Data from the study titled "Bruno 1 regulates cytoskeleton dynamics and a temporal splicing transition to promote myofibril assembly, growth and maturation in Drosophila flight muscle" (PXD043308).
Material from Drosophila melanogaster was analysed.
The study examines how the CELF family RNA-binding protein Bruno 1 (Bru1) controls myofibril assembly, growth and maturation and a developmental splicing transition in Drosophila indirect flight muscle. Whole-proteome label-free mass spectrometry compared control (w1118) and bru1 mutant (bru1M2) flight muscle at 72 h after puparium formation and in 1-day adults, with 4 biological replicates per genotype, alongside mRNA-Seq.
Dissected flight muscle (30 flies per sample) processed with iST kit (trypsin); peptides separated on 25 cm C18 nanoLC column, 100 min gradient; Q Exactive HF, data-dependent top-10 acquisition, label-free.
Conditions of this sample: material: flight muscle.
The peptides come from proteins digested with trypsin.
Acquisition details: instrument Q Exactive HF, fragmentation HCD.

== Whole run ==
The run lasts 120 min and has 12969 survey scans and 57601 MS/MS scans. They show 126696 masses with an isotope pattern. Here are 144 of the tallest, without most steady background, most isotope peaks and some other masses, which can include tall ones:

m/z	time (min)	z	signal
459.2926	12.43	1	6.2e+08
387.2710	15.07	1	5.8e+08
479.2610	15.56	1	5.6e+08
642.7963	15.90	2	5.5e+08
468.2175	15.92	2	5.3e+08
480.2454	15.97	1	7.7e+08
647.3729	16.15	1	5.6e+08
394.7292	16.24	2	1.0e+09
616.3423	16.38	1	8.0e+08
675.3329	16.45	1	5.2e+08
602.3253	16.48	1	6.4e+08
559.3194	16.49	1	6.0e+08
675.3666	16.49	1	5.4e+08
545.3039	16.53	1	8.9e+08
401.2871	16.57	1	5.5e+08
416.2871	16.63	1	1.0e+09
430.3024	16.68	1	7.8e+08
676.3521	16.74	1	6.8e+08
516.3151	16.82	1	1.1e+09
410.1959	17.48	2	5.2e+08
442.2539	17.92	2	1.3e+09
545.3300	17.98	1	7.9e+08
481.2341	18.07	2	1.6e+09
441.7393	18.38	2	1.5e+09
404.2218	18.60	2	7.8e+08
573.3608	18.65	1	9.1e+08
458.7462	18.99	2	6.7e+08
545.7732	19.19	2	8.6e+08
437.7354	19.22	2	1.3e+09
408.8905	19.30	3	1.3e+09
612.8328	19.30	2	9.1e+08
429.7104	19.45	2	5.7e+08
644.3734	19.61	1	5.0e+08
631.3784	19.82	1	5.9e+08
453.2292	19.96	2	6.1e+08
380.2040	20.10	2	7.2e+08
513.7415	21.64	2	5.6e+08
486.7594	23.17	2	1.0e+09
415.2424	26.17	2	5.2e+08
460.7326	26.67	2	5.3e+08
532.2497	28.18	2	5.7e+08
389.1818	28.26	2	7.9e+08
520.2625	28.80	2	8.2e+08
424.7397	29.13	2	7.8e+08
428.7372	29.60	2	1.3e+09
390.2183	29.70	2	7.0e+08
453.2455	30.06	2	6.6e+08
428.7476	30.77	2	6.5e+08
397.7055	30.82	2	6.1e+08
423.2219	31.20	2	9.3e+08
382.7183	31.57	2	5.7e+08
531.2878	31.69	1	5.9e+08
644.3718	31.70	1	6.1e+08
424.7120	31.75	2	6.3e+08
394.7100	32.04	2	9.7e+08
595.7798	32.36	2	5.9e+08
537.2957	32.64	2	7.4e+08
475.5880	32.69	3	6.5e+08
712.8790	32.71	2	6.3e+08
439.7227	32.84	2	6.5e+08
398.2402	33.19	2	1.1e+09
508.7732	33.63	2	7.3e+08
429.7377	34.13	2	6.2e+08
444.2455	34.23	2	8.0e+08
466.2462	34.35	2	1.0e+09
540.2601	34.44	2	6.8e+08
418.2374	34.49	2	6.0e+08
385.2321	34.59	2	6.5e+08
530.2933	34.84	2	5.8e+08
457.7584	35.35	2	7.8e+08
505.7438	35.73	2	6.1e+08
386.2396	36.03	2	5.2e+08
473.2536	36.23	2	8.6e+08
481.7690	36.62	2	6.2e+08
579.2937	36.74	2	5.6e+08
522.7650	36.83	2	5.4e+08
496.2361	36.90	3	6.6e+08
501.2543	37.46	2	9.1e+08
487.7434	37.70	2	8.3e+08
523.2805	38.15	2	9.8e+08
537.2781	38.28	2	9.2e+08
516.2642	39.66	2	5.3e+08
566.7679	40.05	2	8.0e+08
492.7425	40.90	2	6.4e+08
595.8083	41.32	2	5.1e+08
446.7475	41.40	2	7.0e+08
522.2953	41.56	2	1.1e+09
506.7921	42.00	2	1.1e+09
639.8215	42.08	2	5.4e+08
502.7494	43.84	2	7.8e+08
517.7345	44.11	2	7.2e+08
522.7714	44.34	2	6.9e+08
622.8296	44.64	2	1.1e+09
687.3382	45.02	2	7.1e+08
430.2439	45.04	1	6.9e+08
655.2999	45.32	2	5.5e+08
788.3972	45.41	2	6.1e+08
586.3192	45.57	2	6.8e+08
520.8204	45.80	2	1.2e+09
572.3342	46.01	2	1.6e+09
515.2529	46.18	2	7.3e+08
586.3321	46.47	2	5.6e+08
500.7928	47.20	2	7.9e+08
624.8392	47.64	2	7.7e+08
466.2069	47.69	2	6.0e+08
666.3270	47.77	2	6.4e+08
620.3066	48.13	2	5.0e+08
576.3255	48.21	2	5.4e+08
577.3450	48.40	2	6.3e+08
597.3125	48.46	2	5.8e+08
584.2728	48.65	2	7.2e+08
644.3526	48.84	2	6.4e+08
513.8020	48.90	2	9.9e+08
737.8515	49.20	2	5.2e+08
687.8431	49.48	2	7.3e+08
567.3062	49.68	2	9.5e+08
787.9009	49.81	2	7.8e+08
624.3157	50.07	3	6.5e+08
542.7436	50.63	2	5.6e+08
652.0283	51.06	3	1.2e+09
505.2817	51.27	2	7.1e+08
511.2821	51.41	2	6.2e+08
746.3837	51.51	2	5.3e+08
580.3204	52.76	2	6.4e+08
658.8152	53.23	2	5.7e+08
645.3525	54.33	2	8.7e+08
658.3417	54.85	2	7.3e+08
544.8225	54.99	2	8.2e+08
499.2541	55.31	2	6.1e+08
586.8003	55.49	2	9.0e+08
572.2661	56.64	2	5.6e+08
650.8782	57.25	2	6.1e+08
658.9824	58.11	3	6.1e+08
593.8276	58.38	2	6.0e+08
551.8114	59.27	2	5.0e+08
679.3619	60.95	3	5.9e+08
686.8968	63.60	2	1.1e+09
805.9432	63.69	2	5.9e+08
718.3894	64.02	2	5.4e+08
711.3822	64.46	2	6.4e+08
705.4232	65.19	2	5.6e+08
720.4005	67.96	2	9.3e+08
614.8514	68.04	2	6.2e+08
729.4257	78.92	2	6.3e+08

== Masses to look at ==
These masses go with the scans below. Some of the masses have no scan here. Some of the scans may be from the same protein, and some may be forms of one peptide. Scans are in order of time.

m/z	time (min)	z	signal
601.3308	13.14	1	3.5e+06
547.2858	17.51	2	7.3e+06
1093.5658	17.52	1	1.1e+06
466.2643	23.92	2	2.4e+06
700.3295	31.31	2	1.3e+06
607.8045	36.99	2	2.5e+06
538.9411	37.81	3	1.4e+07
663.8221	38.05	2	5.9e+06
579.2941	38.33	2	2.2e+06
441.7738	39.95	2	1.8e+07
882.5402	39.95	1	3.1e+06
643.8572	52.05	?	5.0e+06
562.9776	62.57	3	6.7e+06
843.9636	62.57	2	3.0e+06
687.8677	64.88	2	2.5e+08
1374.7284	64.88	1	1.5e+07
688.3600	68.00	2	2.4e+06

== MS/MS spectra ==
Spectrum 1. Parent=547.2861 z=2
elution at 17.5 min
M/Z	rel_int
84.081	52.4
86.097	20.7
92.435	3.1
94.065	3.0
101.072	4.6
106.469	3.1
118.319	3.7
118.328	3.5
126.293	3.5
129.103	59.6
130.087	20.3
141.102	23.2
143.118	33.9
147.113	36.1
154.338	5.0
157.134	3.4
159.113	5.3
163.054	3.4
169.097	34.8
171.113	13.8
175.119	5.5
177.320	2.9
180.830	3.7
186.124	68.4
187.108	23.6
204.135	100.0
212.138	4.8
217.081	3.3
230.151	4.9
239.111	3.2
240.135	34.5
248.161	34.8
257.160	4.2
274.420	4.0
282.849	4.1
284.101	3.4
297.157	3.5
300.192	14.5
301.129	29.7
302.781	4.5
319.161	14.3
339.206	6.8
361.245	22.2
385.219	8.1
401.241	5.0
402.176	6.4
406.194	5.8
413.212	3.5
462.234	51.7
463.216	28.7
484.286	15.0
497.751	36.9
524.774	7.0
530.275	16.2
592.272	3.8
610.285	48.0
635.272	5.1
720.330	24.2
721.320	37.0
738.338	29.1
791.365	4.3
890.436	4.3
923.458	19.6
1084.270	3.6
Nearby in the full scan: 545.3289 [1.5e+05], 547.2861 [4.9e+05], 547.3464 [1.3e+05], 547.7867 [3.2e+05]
Interpretation: VAK[+57.0215]QFGSDGK
Confidence: very likely, 90%
Source protein: ATP synthase-coupling factor 6, mitochondrial (ATPsynCF6, Q24407)
Identified fragments: y1 at 147.113, y2 at 204.135, y3 at 319.161, y4 at 406.194, y5 at 463.216, y6 at 610.285, y7 at 738.338, y8 at 923.458, y8^2+ at 462.234, y9^2+ at 497.751, b2 at 171.113, b4 at 484.286, b8 at 890.436, y1-H2O at 129.103, y1-NH3 at 130.087, y2-H2O at 186.124, y2-NH3 at 187.108, y6-H2O at 592.272, y7-H2O at 720.330, y7-NH3 at 721.320, b3-NH3 at 339.206, a2 at 143.118, internal AK[+57.0215] at 257.160, internal AK[+57.0215]Q at 385.219, imm. K-NH3 at 84.081, imm. Q at 101.072

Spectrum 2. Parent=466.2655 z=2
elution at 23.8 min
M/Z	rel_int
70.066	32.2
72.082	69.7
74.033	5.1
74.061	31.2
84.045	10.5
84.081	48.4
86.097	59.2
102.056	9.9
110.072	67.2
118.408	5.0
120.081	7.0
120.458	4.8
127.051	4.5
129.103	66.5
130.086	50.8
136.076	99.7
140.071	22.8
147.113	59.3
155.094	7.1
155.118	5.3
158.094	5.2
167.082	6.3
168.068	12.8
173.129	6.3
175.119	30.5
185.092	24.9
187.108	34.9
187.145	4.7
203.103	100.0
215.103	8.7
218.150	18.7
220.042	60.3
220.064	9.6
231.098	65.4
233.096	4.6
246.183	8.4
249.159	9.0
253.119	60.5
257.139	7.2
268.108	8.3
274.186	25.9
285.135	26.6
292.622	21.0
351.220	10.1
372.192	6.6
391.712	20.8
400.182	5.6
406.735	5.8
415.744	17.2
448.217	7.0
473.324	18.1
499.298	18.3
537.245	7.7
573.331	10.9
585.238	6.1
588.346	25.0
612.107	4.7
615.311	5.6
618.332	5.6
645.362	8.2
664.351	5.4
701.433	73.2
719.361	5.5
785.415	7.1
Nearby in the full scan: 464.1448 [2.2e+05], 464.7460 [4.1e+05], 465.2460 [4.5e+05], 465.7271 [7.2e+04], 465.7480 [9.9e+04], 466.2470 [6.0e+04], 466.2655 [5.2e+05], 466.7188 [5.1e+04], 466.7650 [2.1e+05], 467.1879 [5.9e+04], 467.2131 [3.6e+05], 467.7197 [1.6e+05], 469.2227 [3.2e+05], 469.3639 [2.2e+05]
Interpretation: TELDRVAK
Confidence: near certain, 99%
Source protein: ATP synthase-coupling factor 6, mitochondrial (ATPsynCF6, Q24407)
Identified fragments: y1 at 147.113, y2 at 218.150, y4 at 473.324, y5 at 588.346, y6 at 701.433, y6^2+ at 351.220, y7^2+ at 415.744, b2 at 231.098, b5 at 615.311, b7 at 785.415, y1-H2O at 129.103, y1-NH3 at 130.086, y7-H2O^2+ at 406.735, a1 at 74.061, a2 at 203.103, imm. V at 72.082, imm. E-H2O at 84.045, imm. K-NH3 at 84.081, imm. L/I at 86.097, imm. E at 102.056

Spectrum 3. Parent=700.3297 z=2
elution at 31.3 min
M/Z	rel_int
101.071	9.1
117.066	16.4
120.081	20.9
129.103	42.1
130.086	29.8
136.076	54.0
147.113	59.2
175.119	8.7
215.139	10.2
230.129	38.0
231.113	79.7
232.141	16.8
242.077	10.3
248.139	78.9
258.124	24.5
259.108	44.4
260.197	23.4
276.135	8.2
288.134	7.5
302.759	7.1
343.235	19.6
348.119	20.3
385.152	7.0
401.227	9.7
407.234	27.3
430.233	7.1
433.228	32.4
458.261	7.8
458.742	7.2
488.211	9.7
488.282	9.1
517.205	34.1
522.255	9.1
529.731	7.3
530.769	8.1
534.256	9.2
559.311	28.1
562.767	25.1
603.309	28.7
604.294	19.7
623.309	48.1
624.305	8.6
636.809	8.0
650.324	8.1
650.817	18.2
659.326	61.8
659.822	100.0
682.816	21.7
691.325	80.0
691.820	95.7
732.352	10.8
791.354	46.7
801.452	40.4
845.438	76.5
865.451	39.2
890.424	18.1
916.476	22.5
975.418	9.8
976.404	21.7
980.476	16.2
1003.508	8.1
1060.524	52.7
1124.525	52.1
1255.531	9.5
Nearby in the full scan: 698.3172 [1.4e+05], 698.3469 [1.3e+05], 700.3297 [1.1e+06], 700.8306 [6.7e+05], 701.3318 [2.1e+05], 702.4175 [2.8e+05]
Interpretation: QFGSDGK[+57.0215]TDM[+15.9949]LK
Confidence: likely, 75%
Source protein: ATP synthase-coupling factor 6, mitochondrial (ATPsynCF6, Q24407), if the peptide is right
Identified fragments: y1 at 147.113, y2 at 260.197, y3 at 407.234, y4 at 522.255, y5 at 623.309, y7 at 865.451, y7^2+ at 433.228, y8 at 980.476, y9^2+ at 534.256, y10 at 1124.525, y10^2+ at 562.767, b2 at 276.135, y1-H2O at 129.103, y1-NH3 at 130.086, y3-CH4SO at 343.235, y4-CH4SO at 458.261, y5-CH4SO at 559.311, y7-CH4SO at 801.452, y7-CH4SO^2+ at 401.227, y8-CH4SO at 916.476, y9-CH4SO at 1003.508, y10-CH4SO at 1060.524, y10-CH4SO^2+ at 530.769, b2-H2O at 258.124, b2-NH3 at 259.108, b5-H2O at 517.205, b9-H2O at 975.418, b9-NH3 at 976.404, b9-H2O^2+ at 488.211, a1 at 101.071, a2 at 248.139, p-H2O^2+ at 691.325, p-NH3^2+ at 691.820, imm. F at 120.081

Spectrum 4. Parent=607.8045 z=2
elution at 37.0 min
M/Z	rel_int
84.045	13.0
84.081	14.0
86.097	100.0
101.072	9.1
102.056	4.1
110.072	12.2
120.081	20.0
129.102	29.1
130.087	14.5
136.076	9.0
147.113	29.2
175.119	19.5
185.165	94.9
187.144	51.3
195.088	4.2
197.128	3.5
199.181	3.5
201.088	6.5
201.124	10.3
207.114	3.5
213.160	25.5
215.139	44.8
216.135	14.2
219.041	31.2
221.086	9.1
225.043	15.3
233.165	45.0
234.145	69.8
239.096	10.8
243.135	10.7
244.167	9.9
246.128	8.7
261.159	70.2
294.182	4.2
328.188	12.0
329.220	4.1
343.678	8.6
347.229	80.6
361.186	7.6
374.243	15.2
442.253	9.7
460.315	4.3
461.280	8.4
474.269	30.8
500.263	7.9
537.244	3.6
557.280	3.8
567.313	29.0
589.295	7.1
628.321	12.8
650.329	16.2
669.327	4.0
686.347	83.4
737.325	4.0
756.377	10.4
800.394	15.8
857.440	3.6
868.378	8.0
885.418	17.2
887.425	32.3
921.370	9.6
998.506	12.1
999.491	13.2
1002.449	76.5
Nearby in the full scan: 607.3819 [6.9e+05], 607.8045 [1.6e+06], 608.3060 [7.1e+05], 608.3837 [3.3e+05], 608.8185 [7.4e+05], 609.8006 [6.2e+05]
Interpretation: LVDSNPDIE[+57.0215]R
Confidence: very likely, 90%
Source protein: ATP synthase-coupling factor 6, mitochondrial (ATPsynCF6, Q24407)
Identified fragments: y1 at 175.119, y2 at 361.186, y3 at 474.269, y4 at 589.295, y5 at 686.347, y5^2+ at 343.678, y6 at 800.394, y7 at 887.425, y8 at 1002.449, b2 at 213.160, b3 at 328.188, y5-NH3 at 669.327, a2 at 185.165, imm. L/I at 86.097

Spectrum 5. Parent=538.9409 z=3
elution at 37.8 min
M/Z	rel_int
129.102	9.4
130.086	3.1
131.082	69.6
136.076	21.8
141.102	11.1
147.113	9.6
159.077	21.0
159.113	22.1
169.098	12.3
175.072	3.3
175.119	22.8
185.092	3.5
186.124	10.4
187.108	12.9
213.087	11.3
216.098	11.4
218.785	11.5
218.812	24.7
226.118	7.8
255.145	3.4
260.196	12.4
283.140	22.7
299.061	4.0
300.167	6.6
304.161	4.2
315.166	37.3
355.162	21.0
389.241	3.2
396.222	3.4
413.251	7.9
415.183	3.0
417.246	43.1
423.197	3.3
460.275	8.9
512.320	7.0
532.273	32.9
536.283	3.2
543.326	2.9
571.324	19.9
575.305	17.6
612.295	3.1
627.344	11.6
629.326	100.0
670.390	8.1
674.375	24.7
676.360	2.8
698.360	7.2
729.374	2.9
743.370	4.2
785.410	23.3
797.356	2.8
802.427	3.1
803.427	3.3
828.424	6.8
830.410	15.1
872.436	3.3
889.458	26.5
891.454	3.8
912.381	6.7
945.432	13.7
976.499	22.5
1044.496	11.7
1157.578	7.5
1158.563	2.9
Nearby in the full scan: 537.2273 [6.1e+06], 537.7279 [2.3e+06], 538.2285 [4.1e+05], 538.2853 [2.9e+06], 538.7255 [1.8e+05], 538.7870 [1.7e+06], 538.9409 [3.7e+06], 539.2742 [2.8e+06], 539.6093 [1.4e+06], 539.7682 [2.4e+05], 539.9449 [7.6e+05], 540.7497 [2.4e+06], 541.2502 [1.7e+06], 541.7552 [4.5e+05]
Interpretation: SAGGK[+57.0215]LVDSNPDIER
Confidence: likely, 65%
Alternatives: [+57.0215]-SAGGKLVDSNPDIER, long shot, 5%
The fragments leave the site open.
Source protein: ATP synthase-coupling factor 6, mitochondrial (ATPsynCF6, Q24407), if the peptide is right
Identified fragments (top candidate): y1 at 175.119, y2 at 304.161, y3 at 417.246, y4 at 532.273, y5 at 629.326, y5^2+ at 315.166, y6 at 743.370, y7 at 830.410, y8 at 945.432, y9 at 1044.496, y10 at 1157.578, b2 at 159.077, b3 at 216.098, b6 at 571.324, b7 at 670.390, b8 at 785.410, y5-NH3 at 612.295, a2 at 131.082, a6 at 543.326, internal PD-CO at 185.092, internal PD at 213.087, internal GGK[+57.0215] at 300.167, internal GGK[+57.0215]L at 413.251

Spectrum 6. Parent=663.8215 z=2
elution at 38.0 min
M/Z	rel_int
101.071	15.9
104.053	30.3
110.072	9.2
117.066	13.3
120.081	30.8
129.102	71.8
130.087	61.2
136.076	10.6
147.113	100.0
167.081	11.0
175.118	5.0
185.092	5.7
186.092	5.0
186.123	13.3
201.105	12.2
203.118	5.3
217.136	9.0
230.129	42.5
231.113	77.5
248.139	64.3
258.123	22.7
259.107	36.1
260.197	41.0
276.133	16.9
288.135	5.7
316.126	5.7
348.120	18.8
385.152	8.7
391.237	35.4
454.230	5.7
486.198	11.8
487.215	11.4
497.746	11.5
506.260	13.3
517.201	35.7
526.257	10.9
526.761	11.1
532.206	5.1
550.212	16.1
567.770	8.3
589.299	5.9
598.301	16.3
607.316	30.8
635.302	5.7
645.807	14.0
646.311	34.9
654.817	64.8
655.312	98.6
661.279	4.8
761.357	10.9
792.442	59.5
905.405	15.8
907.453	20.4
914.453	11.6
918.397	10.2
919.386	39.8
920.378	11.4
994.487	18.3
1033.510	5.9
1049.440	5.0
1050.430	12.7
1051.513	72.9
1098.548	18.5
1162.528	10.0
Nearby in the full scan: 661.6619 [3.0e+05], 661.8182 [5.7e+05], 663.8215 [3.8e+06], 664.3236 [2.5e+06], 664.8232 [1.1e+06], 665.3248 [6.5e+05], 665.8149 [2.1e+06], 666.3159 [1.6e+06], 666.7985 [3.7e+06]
Interpretation: QFGSDGKTDMLK
Confidence: near certain, 99%
Source protein: ATP synthase-coupling factor 6, mitochondrial (ATPsynCF6, Q24407)
Identified fragments: y1 at 147.113, y2 at 260.197, y3 at 391.237, y4 at 506.260, y5 at 607.316, y8 at 907.453, y8^2+ at 454.230, y9 at 994.487, y9^2+ at 497.746, y10 at 1051.513, y10^2+ at 526.257, b2 at 276.133, y1-H2O at 129.102, y1-NH3 at 130.087, y5-H2O at 589.299, b2-H2O at 258.123, b2-NH3 at 259.107, b3-NH3 at 316.126, b5-H2O at 517.201, b9-H2O at 918.397, b9-NH3 at 919.386, b10-H2O at 1049.440, b10-NH3 at 1050.430, b11-H2O at 1162.528, a1 at 101.071, a2 at 248.139, p-H2O^2+ at 654.817, p-NH3^2+ at 655.312, internal GK at 186.123, internal TDM at 348.120, imm. M at 104.053, imm. F at 120.081, y10^2+ isotope at 526.761

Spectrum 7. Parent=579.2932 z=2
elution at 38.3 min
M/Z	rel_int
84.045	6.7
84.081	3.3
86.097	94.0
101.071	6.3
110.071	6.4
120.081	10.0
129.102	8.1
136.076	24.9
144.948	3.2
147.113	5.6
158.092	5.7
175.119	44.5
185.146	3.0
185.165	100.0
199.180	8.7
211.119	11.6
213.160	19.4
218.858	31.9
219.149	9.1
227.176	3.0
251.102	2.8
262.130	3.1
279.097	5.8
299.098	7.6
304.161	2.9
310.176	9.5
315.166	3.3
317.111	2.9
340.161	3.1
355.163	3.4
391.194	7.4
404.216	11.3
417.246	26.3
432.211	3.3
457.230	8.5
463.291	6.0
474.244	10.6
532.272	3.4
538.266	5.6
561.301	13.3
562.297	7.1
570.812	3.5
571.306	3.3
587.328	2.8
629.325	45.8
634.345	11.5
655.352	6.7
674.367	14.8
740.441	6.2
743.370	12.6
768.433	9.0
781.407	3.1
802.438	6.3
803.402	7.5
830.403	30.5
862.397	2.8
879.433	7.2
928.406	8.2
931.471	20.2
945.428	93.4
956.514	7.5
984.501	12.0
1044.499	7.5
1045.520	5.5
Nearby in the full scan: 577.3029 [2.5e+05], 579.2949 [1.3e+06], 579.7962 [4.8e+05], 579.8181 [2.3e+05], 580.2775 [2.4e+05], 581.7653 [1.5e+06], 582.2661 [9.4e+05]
Against scan 4, this peptide measures about 57.02 Da lighter. Recurring here: that scan's b2 and y1. Shifted by that mass, divided by the ion's charge: that scan's y2 to 304.161, y3 to 417.246, y4 to 532.272, y5 to 629.325, y5^2+ to 315.166.
Interpretation: LVDSNPDIER
Confidence: near certain, 99%
Source protein: ATP synthase-coupling factor 6, mitochondrial (ATPsynCF6, Q24407)
Identified fragments: y1 at 175.119, y2 at 304.161, y3 at 417.246, y4 at 532.272, y5 at 629.325, y5^2+ at 315.166, y6 at 743.370, y7 at 830.403, y8 at 945.428, y9 at 1044.499, b2 at 213.160, y1-NH3 at 158.092, y8-NH3 at 928.406, b3-H2O at 310.176, a2 at 185.165, internal DSN-H2O at 299.098, internal DSN at 317.111, imm. E-H2O at 84.045, imm. L/I at 86.097

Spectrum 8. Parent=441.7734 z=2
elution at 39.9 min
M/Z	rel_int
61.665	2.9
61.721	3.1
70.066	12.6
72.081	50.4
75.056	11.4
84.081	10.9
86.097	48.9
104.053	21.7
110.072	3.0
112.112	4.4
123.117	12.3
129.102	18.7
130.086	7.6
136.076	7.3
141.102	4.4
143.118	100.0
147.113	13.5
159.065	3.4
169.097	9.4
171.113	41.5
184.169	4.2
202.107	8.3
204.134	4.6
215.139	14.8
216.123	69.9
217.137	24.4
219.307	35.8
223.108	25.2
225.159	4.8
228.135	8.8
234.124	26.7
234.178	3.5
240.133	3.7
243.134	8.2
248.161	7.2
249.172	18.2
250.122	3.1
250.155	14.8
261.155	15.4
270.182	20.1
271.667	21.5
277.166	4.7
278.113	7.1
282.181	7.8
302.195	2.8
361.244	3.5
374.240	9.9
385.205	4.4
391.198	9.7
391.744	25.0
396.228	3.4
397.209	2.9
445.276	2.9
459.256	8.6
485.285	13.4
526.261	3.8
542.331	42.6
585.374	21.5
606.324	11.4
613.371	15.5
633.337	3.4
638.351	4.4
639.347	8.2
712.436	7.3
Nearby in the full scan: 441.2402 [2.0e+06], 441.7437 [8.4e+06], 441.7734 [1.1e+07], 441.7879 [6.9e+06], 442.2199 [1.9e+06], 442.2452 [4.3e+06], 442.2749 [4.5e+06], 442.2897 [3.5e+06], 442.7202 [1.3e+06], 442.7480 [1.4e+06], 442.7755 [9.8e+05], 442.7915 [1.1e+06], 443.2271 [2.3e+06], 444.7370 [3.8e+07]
Interpretation: GIVAPALNK
Confidence: near certain, 99%
Source protein: ATP synthase-coupling factor 6, mitochondrial (ATPsynCF6, Q24407)
Identified fragments: y1 at 147.113, y2 at 261.155, y3 at 374.240, y4 at 445.276, y5 at 542.331, y5^2+ at 271.667, y6 at 613.371, y7 at 712.436, b2 at 171.113, b3 at 270.182, y1-H2O at 129.102, y1-NH3 at 130.086, a2 at 143.118, internal AP-CO at 141.102, internal AP at 169.097, internal LN at 228.135, internal APA at 240.133, internal PAL at 282.181, imm. P at 70.066, imm. V at 72.081, imm. K-NH3 at 84.081, imm. L/I at 86.097

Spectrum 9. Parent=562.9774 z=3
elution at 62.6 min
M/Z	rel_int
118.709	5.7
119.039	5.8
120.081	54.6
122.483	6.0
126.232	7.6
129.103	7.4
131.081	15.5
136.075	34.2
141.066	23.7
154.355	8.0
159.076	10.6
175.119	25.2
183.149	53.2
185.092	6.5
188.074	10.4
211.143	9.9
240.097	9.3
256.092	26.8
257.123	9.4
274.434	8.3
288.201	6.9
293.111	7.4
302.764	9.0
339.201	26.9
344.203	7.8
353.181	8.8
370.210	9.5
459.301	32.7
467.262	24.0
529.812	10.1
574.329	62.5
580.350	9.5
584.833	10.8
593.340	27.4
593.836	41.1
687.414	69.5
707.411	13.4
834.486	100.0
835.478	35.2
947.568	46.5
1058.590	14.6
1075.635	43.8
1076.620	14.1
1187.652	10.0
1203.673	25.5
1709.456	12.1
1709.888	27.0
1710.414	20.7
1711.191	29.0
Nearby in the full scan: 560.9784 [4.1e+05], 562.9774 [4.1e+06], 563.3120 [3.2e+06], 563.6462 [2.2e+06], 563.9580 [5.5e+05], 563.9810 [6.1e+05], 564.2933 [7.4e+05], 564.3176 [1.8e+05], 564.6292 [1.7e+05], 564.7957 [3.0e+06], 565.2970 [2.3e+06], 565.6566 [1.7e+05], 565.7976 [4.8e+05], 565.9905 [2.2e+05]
Interpretation: ASDPIQQLFLDK[+57.0215]VR
Confidence: likely, 75%
Source protein: ATP synthase-coupling factor 6, mitochondrial (ATPsynCF6, Q24407), if the peptide is right
Identified fragments: y1 at 175.119, y3 at 459.301, y4 at 574.329, y5 at 687.414, y6 at 834.486, y7 at 947.568, y8 at 1075.635, y9 at 1203.673, y11^2+ at 707.411, b2 at 159.076, y8-NH3 at 1058.590, y8-NH3^2+ at 529.812, y9-H2O^2+ at 593.340, y9-NH3^2+ at 593.836, b2-H2O at 141.066, b3-H2O at 256.092, a2 at 131.081, internal PI-CO at 183.149, internal PI at 211.143, internal QQ at 257.123, internal PIQ at 339.201, internal IQQ at 370.210, internal PIQQ at 467.262, imm. F at 120.081

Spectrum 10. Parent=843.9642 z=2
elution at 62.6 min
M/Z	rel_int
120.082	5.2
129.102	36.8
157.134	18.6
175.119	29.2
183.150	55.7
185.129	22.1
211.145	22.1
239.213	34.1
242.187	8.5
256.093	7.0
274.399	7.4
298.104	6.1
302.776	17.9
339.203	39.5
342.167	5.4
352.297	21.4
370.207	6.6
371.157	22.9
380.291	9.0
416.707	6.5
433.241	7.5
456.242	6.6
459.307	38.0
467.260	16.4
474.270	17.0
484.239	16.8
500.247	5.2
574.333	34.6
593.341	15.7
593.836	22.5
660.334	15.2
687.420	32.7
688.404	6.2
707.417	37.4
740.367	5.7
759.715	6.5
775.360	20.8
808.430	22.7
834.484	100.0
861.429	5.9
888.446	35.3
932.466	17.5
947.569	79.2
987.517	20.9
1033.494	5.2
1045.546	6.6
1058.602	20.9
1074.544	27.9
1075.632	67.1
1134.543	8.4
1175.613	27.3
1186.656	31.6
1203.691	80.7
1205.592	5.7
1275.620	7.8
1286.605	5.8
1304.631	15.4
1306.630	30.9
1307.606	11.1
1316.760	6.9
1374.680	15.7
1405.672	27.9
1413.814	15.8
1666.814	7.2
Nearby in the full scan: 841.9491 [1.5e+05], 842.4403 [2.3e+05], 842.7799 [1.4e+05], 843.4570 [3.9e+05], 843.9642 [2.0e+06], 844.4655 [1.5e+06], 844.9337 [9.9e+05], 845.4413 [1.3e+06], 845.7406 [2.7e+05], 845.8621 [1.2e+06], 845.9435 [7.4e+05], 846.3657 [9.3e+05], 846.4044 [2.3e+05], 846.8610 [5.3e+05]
Interpretation: ASDPIQQLFLDK[+57.0215]VR
Confidence: likely, 75%
Source protein: ATP synthase-coupling factor 6, mitochondrial (ATPsynCF6, Q24407), if the peptide is right
Identified fragments: y1 at 175.119, y3 at 459.307, y4 at 574.333, y5 at 687.420, y6 at 834.484, y7 at 947.569, y8 at 1075.632, y9 at 1203.691, y10 at 1316.760, y11 at 1413.814, y11^2+ at 707.417, y13^2+ at 808.430, b4 at 371.157, b5 at 484.239, b7 at 740.367, y8-NH3 at 1058.602, y9-NH3 at 1186.656, y9-H2O^2+ at 593.341, y9-NH3^2+ at 593.836, b3-H2O at 256.093, internal PI-CO at 183.150, internal PI at 211.145, internal PIQ at 339.203, internal IQQ at 370.207, internal PIQQ at 467.260, imm. F at 120.082

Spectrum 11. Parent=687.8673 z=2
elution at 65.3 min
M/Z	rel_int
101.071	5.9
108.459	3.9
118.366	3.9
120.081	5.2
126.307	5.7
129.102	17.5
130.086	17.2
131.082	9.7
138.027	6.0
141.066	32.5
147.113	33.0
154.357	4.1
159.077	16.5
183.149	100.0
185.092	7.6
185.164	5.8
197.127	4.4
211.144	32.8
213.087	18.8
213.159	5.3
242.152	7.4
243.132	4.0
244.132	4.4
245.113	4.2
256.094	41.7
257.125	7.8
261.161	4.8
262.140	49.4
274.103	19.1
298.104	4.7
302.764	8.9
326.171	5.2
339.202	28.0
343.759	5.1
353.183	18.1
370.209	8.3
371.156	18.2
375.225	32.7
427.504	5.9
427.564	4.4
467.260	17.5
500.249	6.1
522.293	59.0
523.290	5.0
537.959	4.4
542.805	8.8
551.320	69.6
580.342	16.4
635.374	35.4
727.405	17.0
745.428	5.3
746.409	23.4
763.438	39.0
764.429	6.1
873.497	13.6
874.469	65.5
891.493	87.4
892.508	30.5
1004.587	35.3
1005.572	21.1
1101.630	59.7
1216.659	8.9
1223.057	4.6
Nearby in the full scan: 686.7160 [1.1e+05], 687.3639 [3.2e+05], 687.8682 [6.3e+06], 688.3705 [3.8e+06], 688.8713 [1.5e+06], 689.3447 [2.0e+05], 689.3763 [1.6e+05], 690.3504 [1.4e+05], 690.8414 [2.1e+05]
Interpretation: ASDPIQQLFLDK
Confidence: near certain, 99%
Source protein: ATP synthase-coupling factor 6, mitochondrial (ATPsynCF6, Q24407)
Identified fragments: y1 at 147.113, y2 at 262.140, y3 at 375.225, y4 at 522.293, y5 at 635.374, y6 at 763.438, y7 at 891.493, y8 at 1004.587, y9 at 1101.630, y9^2+ at 551.320, y10 at 1216.659, b2 at 159.077, b3 at 274.103, b4 at 371.156, y1-H2O at 129.102, y1-NH3 at 130.086, y2-H2O at 244.132, y2-NH3 at 245.113, y6-H2O at 745.428, y6-NH3 at 746.409, y7-NH3 at 874.469, y9-NH3^2+ at 542.805, b2-H2O at 141.066, b3-H2O at 256.094, a2 at 131.082, internal PI-CO at 183.149, internal DP-CO at 185.092, internal PI at 211.144, internal DP at 213.087, internal IQ at 242.152, internal QQ at 257.125, internal LF at 261.161, internal DPI at 326.171, internal PIQ at 339.202, internal IQQ at 370.209, internal PIQQ at 467.260, imm. Q at 101.071, imm. F at 120.081

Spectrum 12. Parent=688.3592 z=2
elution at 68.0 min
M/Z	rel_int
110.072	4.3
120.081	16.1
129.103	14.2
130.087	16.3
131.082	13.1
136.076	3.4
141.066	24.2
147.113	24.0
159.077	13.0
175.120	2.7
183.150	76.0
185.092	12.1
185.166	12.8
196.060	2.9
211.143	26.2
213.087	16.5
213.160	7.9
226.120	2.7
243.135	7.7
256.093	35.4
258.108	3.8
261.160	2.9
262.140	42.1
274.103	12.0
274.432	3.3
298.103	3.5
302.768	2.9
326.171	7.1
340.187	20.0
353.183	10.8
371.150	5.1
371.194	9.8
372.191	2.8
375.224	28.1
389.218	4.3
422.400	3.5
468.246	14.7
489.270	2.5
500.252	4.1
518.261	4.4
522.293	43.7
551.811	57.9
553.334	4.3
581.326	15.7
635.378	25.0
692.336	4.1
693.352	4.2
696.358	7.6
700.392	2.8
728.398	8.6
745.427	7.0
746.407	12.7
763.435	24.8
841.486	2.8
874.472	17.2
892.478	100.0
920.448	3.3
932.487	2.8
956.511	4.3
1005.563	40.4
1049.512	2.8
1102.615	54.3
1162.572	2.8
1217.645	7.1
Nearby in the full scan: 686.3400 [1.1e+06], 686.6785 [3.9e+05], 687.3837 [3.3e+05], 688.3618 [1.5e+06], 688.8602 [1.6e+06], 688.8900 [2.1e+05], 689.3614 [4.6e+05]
Compared with scan 11, this peptide measures about 0.98 Da heavier. Shared peaks include that scan's b2, b3, y1, y2, y3, y4, y5 and y6. Shifted by that mass, divided by the ion's charge: scan 11's y7 to 892.478, y8 to 1005.563, y9 to 1102.615, y9^2+ to 551.811, y10 to 1217.645.
Interpretation: ASDPIQ[+0.9840]QLFLDK
Confidence: near certain, 99%
Source protein: ATP synthase-coupling factor 6, mitochondrial (ATPsynCF6, Q24407)
Identified fragments: y1 at 147.113, y2 at 262.140, y3 at 375.224, y4 at 522.293, y5 at 635.378, y6 at 763.435, y7 at 892.478, y8 at 1005.563, y9 at 1102.615, y9^2+ at 551.811, y10 at 1217.645, b2 at 159.077, b3 at 274.103, y1-H2O at 129.103, y1-NH3 at 130.087, y6-H2O at 745.427, y6-NH3 at 746.407, y7-H2O at 874.472, b2-H2O at 141.066, b3-H2O at 256.093, a2 at 131.082, internal PI-CO at 183.150, internal DP-CO at 185.092, internal PI at 211.143, internal DP at 213.087, internal IQ[+0.9840] at 243.135, internal Q[+0.9840]Q at 258.108, internal LF at 261.160, internal DPI at 326.171, internal PIQ[+0.9840] at 340.187, internal IQ[+0.9840]Q at 371.194, internal QLF at 389.218, internal PIQ[+0.9840]Q at 468.246, internal LFLD at 489.270, internal Q[+0.9840]QLF at 518.261, internal PIQ[+0.9840]QL at 581.326, internal PIQ[+0.9840]QLF at 728.398, imm. F at 120.081

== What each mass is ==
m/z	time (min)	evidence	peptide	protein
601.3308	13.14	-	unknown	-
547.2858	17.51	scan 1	VAK[+57.0215]QFGSDGK	ATPsynCF6
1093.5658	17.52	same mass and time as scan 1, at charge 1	VAK[+57.0215]QFGSDGK	ATPsynCF6
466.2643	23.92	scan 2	TELDRVAK	ATPsynCF6
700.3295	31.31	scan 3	QFGSDGK[+57.0215]TDM[+15.9949]LK (uncertain)	ATPsynCF6, if the peptide is right
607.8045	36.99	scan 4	LVDSNPDIE[+57.0215]R	ATPsynCF6
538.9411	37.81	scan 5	SAGGK[+57.0215]LVDSNPDIER (uncertain)	ATPsynCF6, if the peptide is right
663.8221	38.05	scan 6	QFGSDGKTDMLK	ATPsynCF6
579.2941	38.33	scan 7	LVDSNPDIER	ATPsynCF6
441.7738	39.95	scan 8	GIVAPALNK	ATPsynCF6
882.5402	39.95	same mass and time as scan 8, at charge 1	GIVAPALNK	ATPsynCF6
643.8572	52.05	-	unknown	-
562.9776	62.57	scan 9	ASDPIQQLFLDK[+57.0215]VR (uncertain)	ATPsynCF6, if the peptide is right
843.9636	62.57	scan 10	ASDPIQQLFLDK[+57.0215]VR (uncertain)	ATPsynCF6, if the peptide is right
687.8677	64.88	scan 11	ASDPIQQLFLDK	ATPsynCF6
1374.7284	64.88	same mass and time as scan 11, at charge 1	ASDPIQQLFLDK	ATPsynCF6
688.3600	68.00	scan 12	ASDPIQ[+0.9840]QLFLDK	ATPsynCF6

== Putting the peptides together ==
- Scans 1, 2, 4, 6, 7, 8, 11 and 12: 6 peptides of ATP synthase-coupling factor 6, mitochondrial (ATPsynCF6, Q24407). These scans cover residues 22-42, 55-64 and 68-87 of its 106 residues. Scans 3, 5, 9 and 10 may belong here too.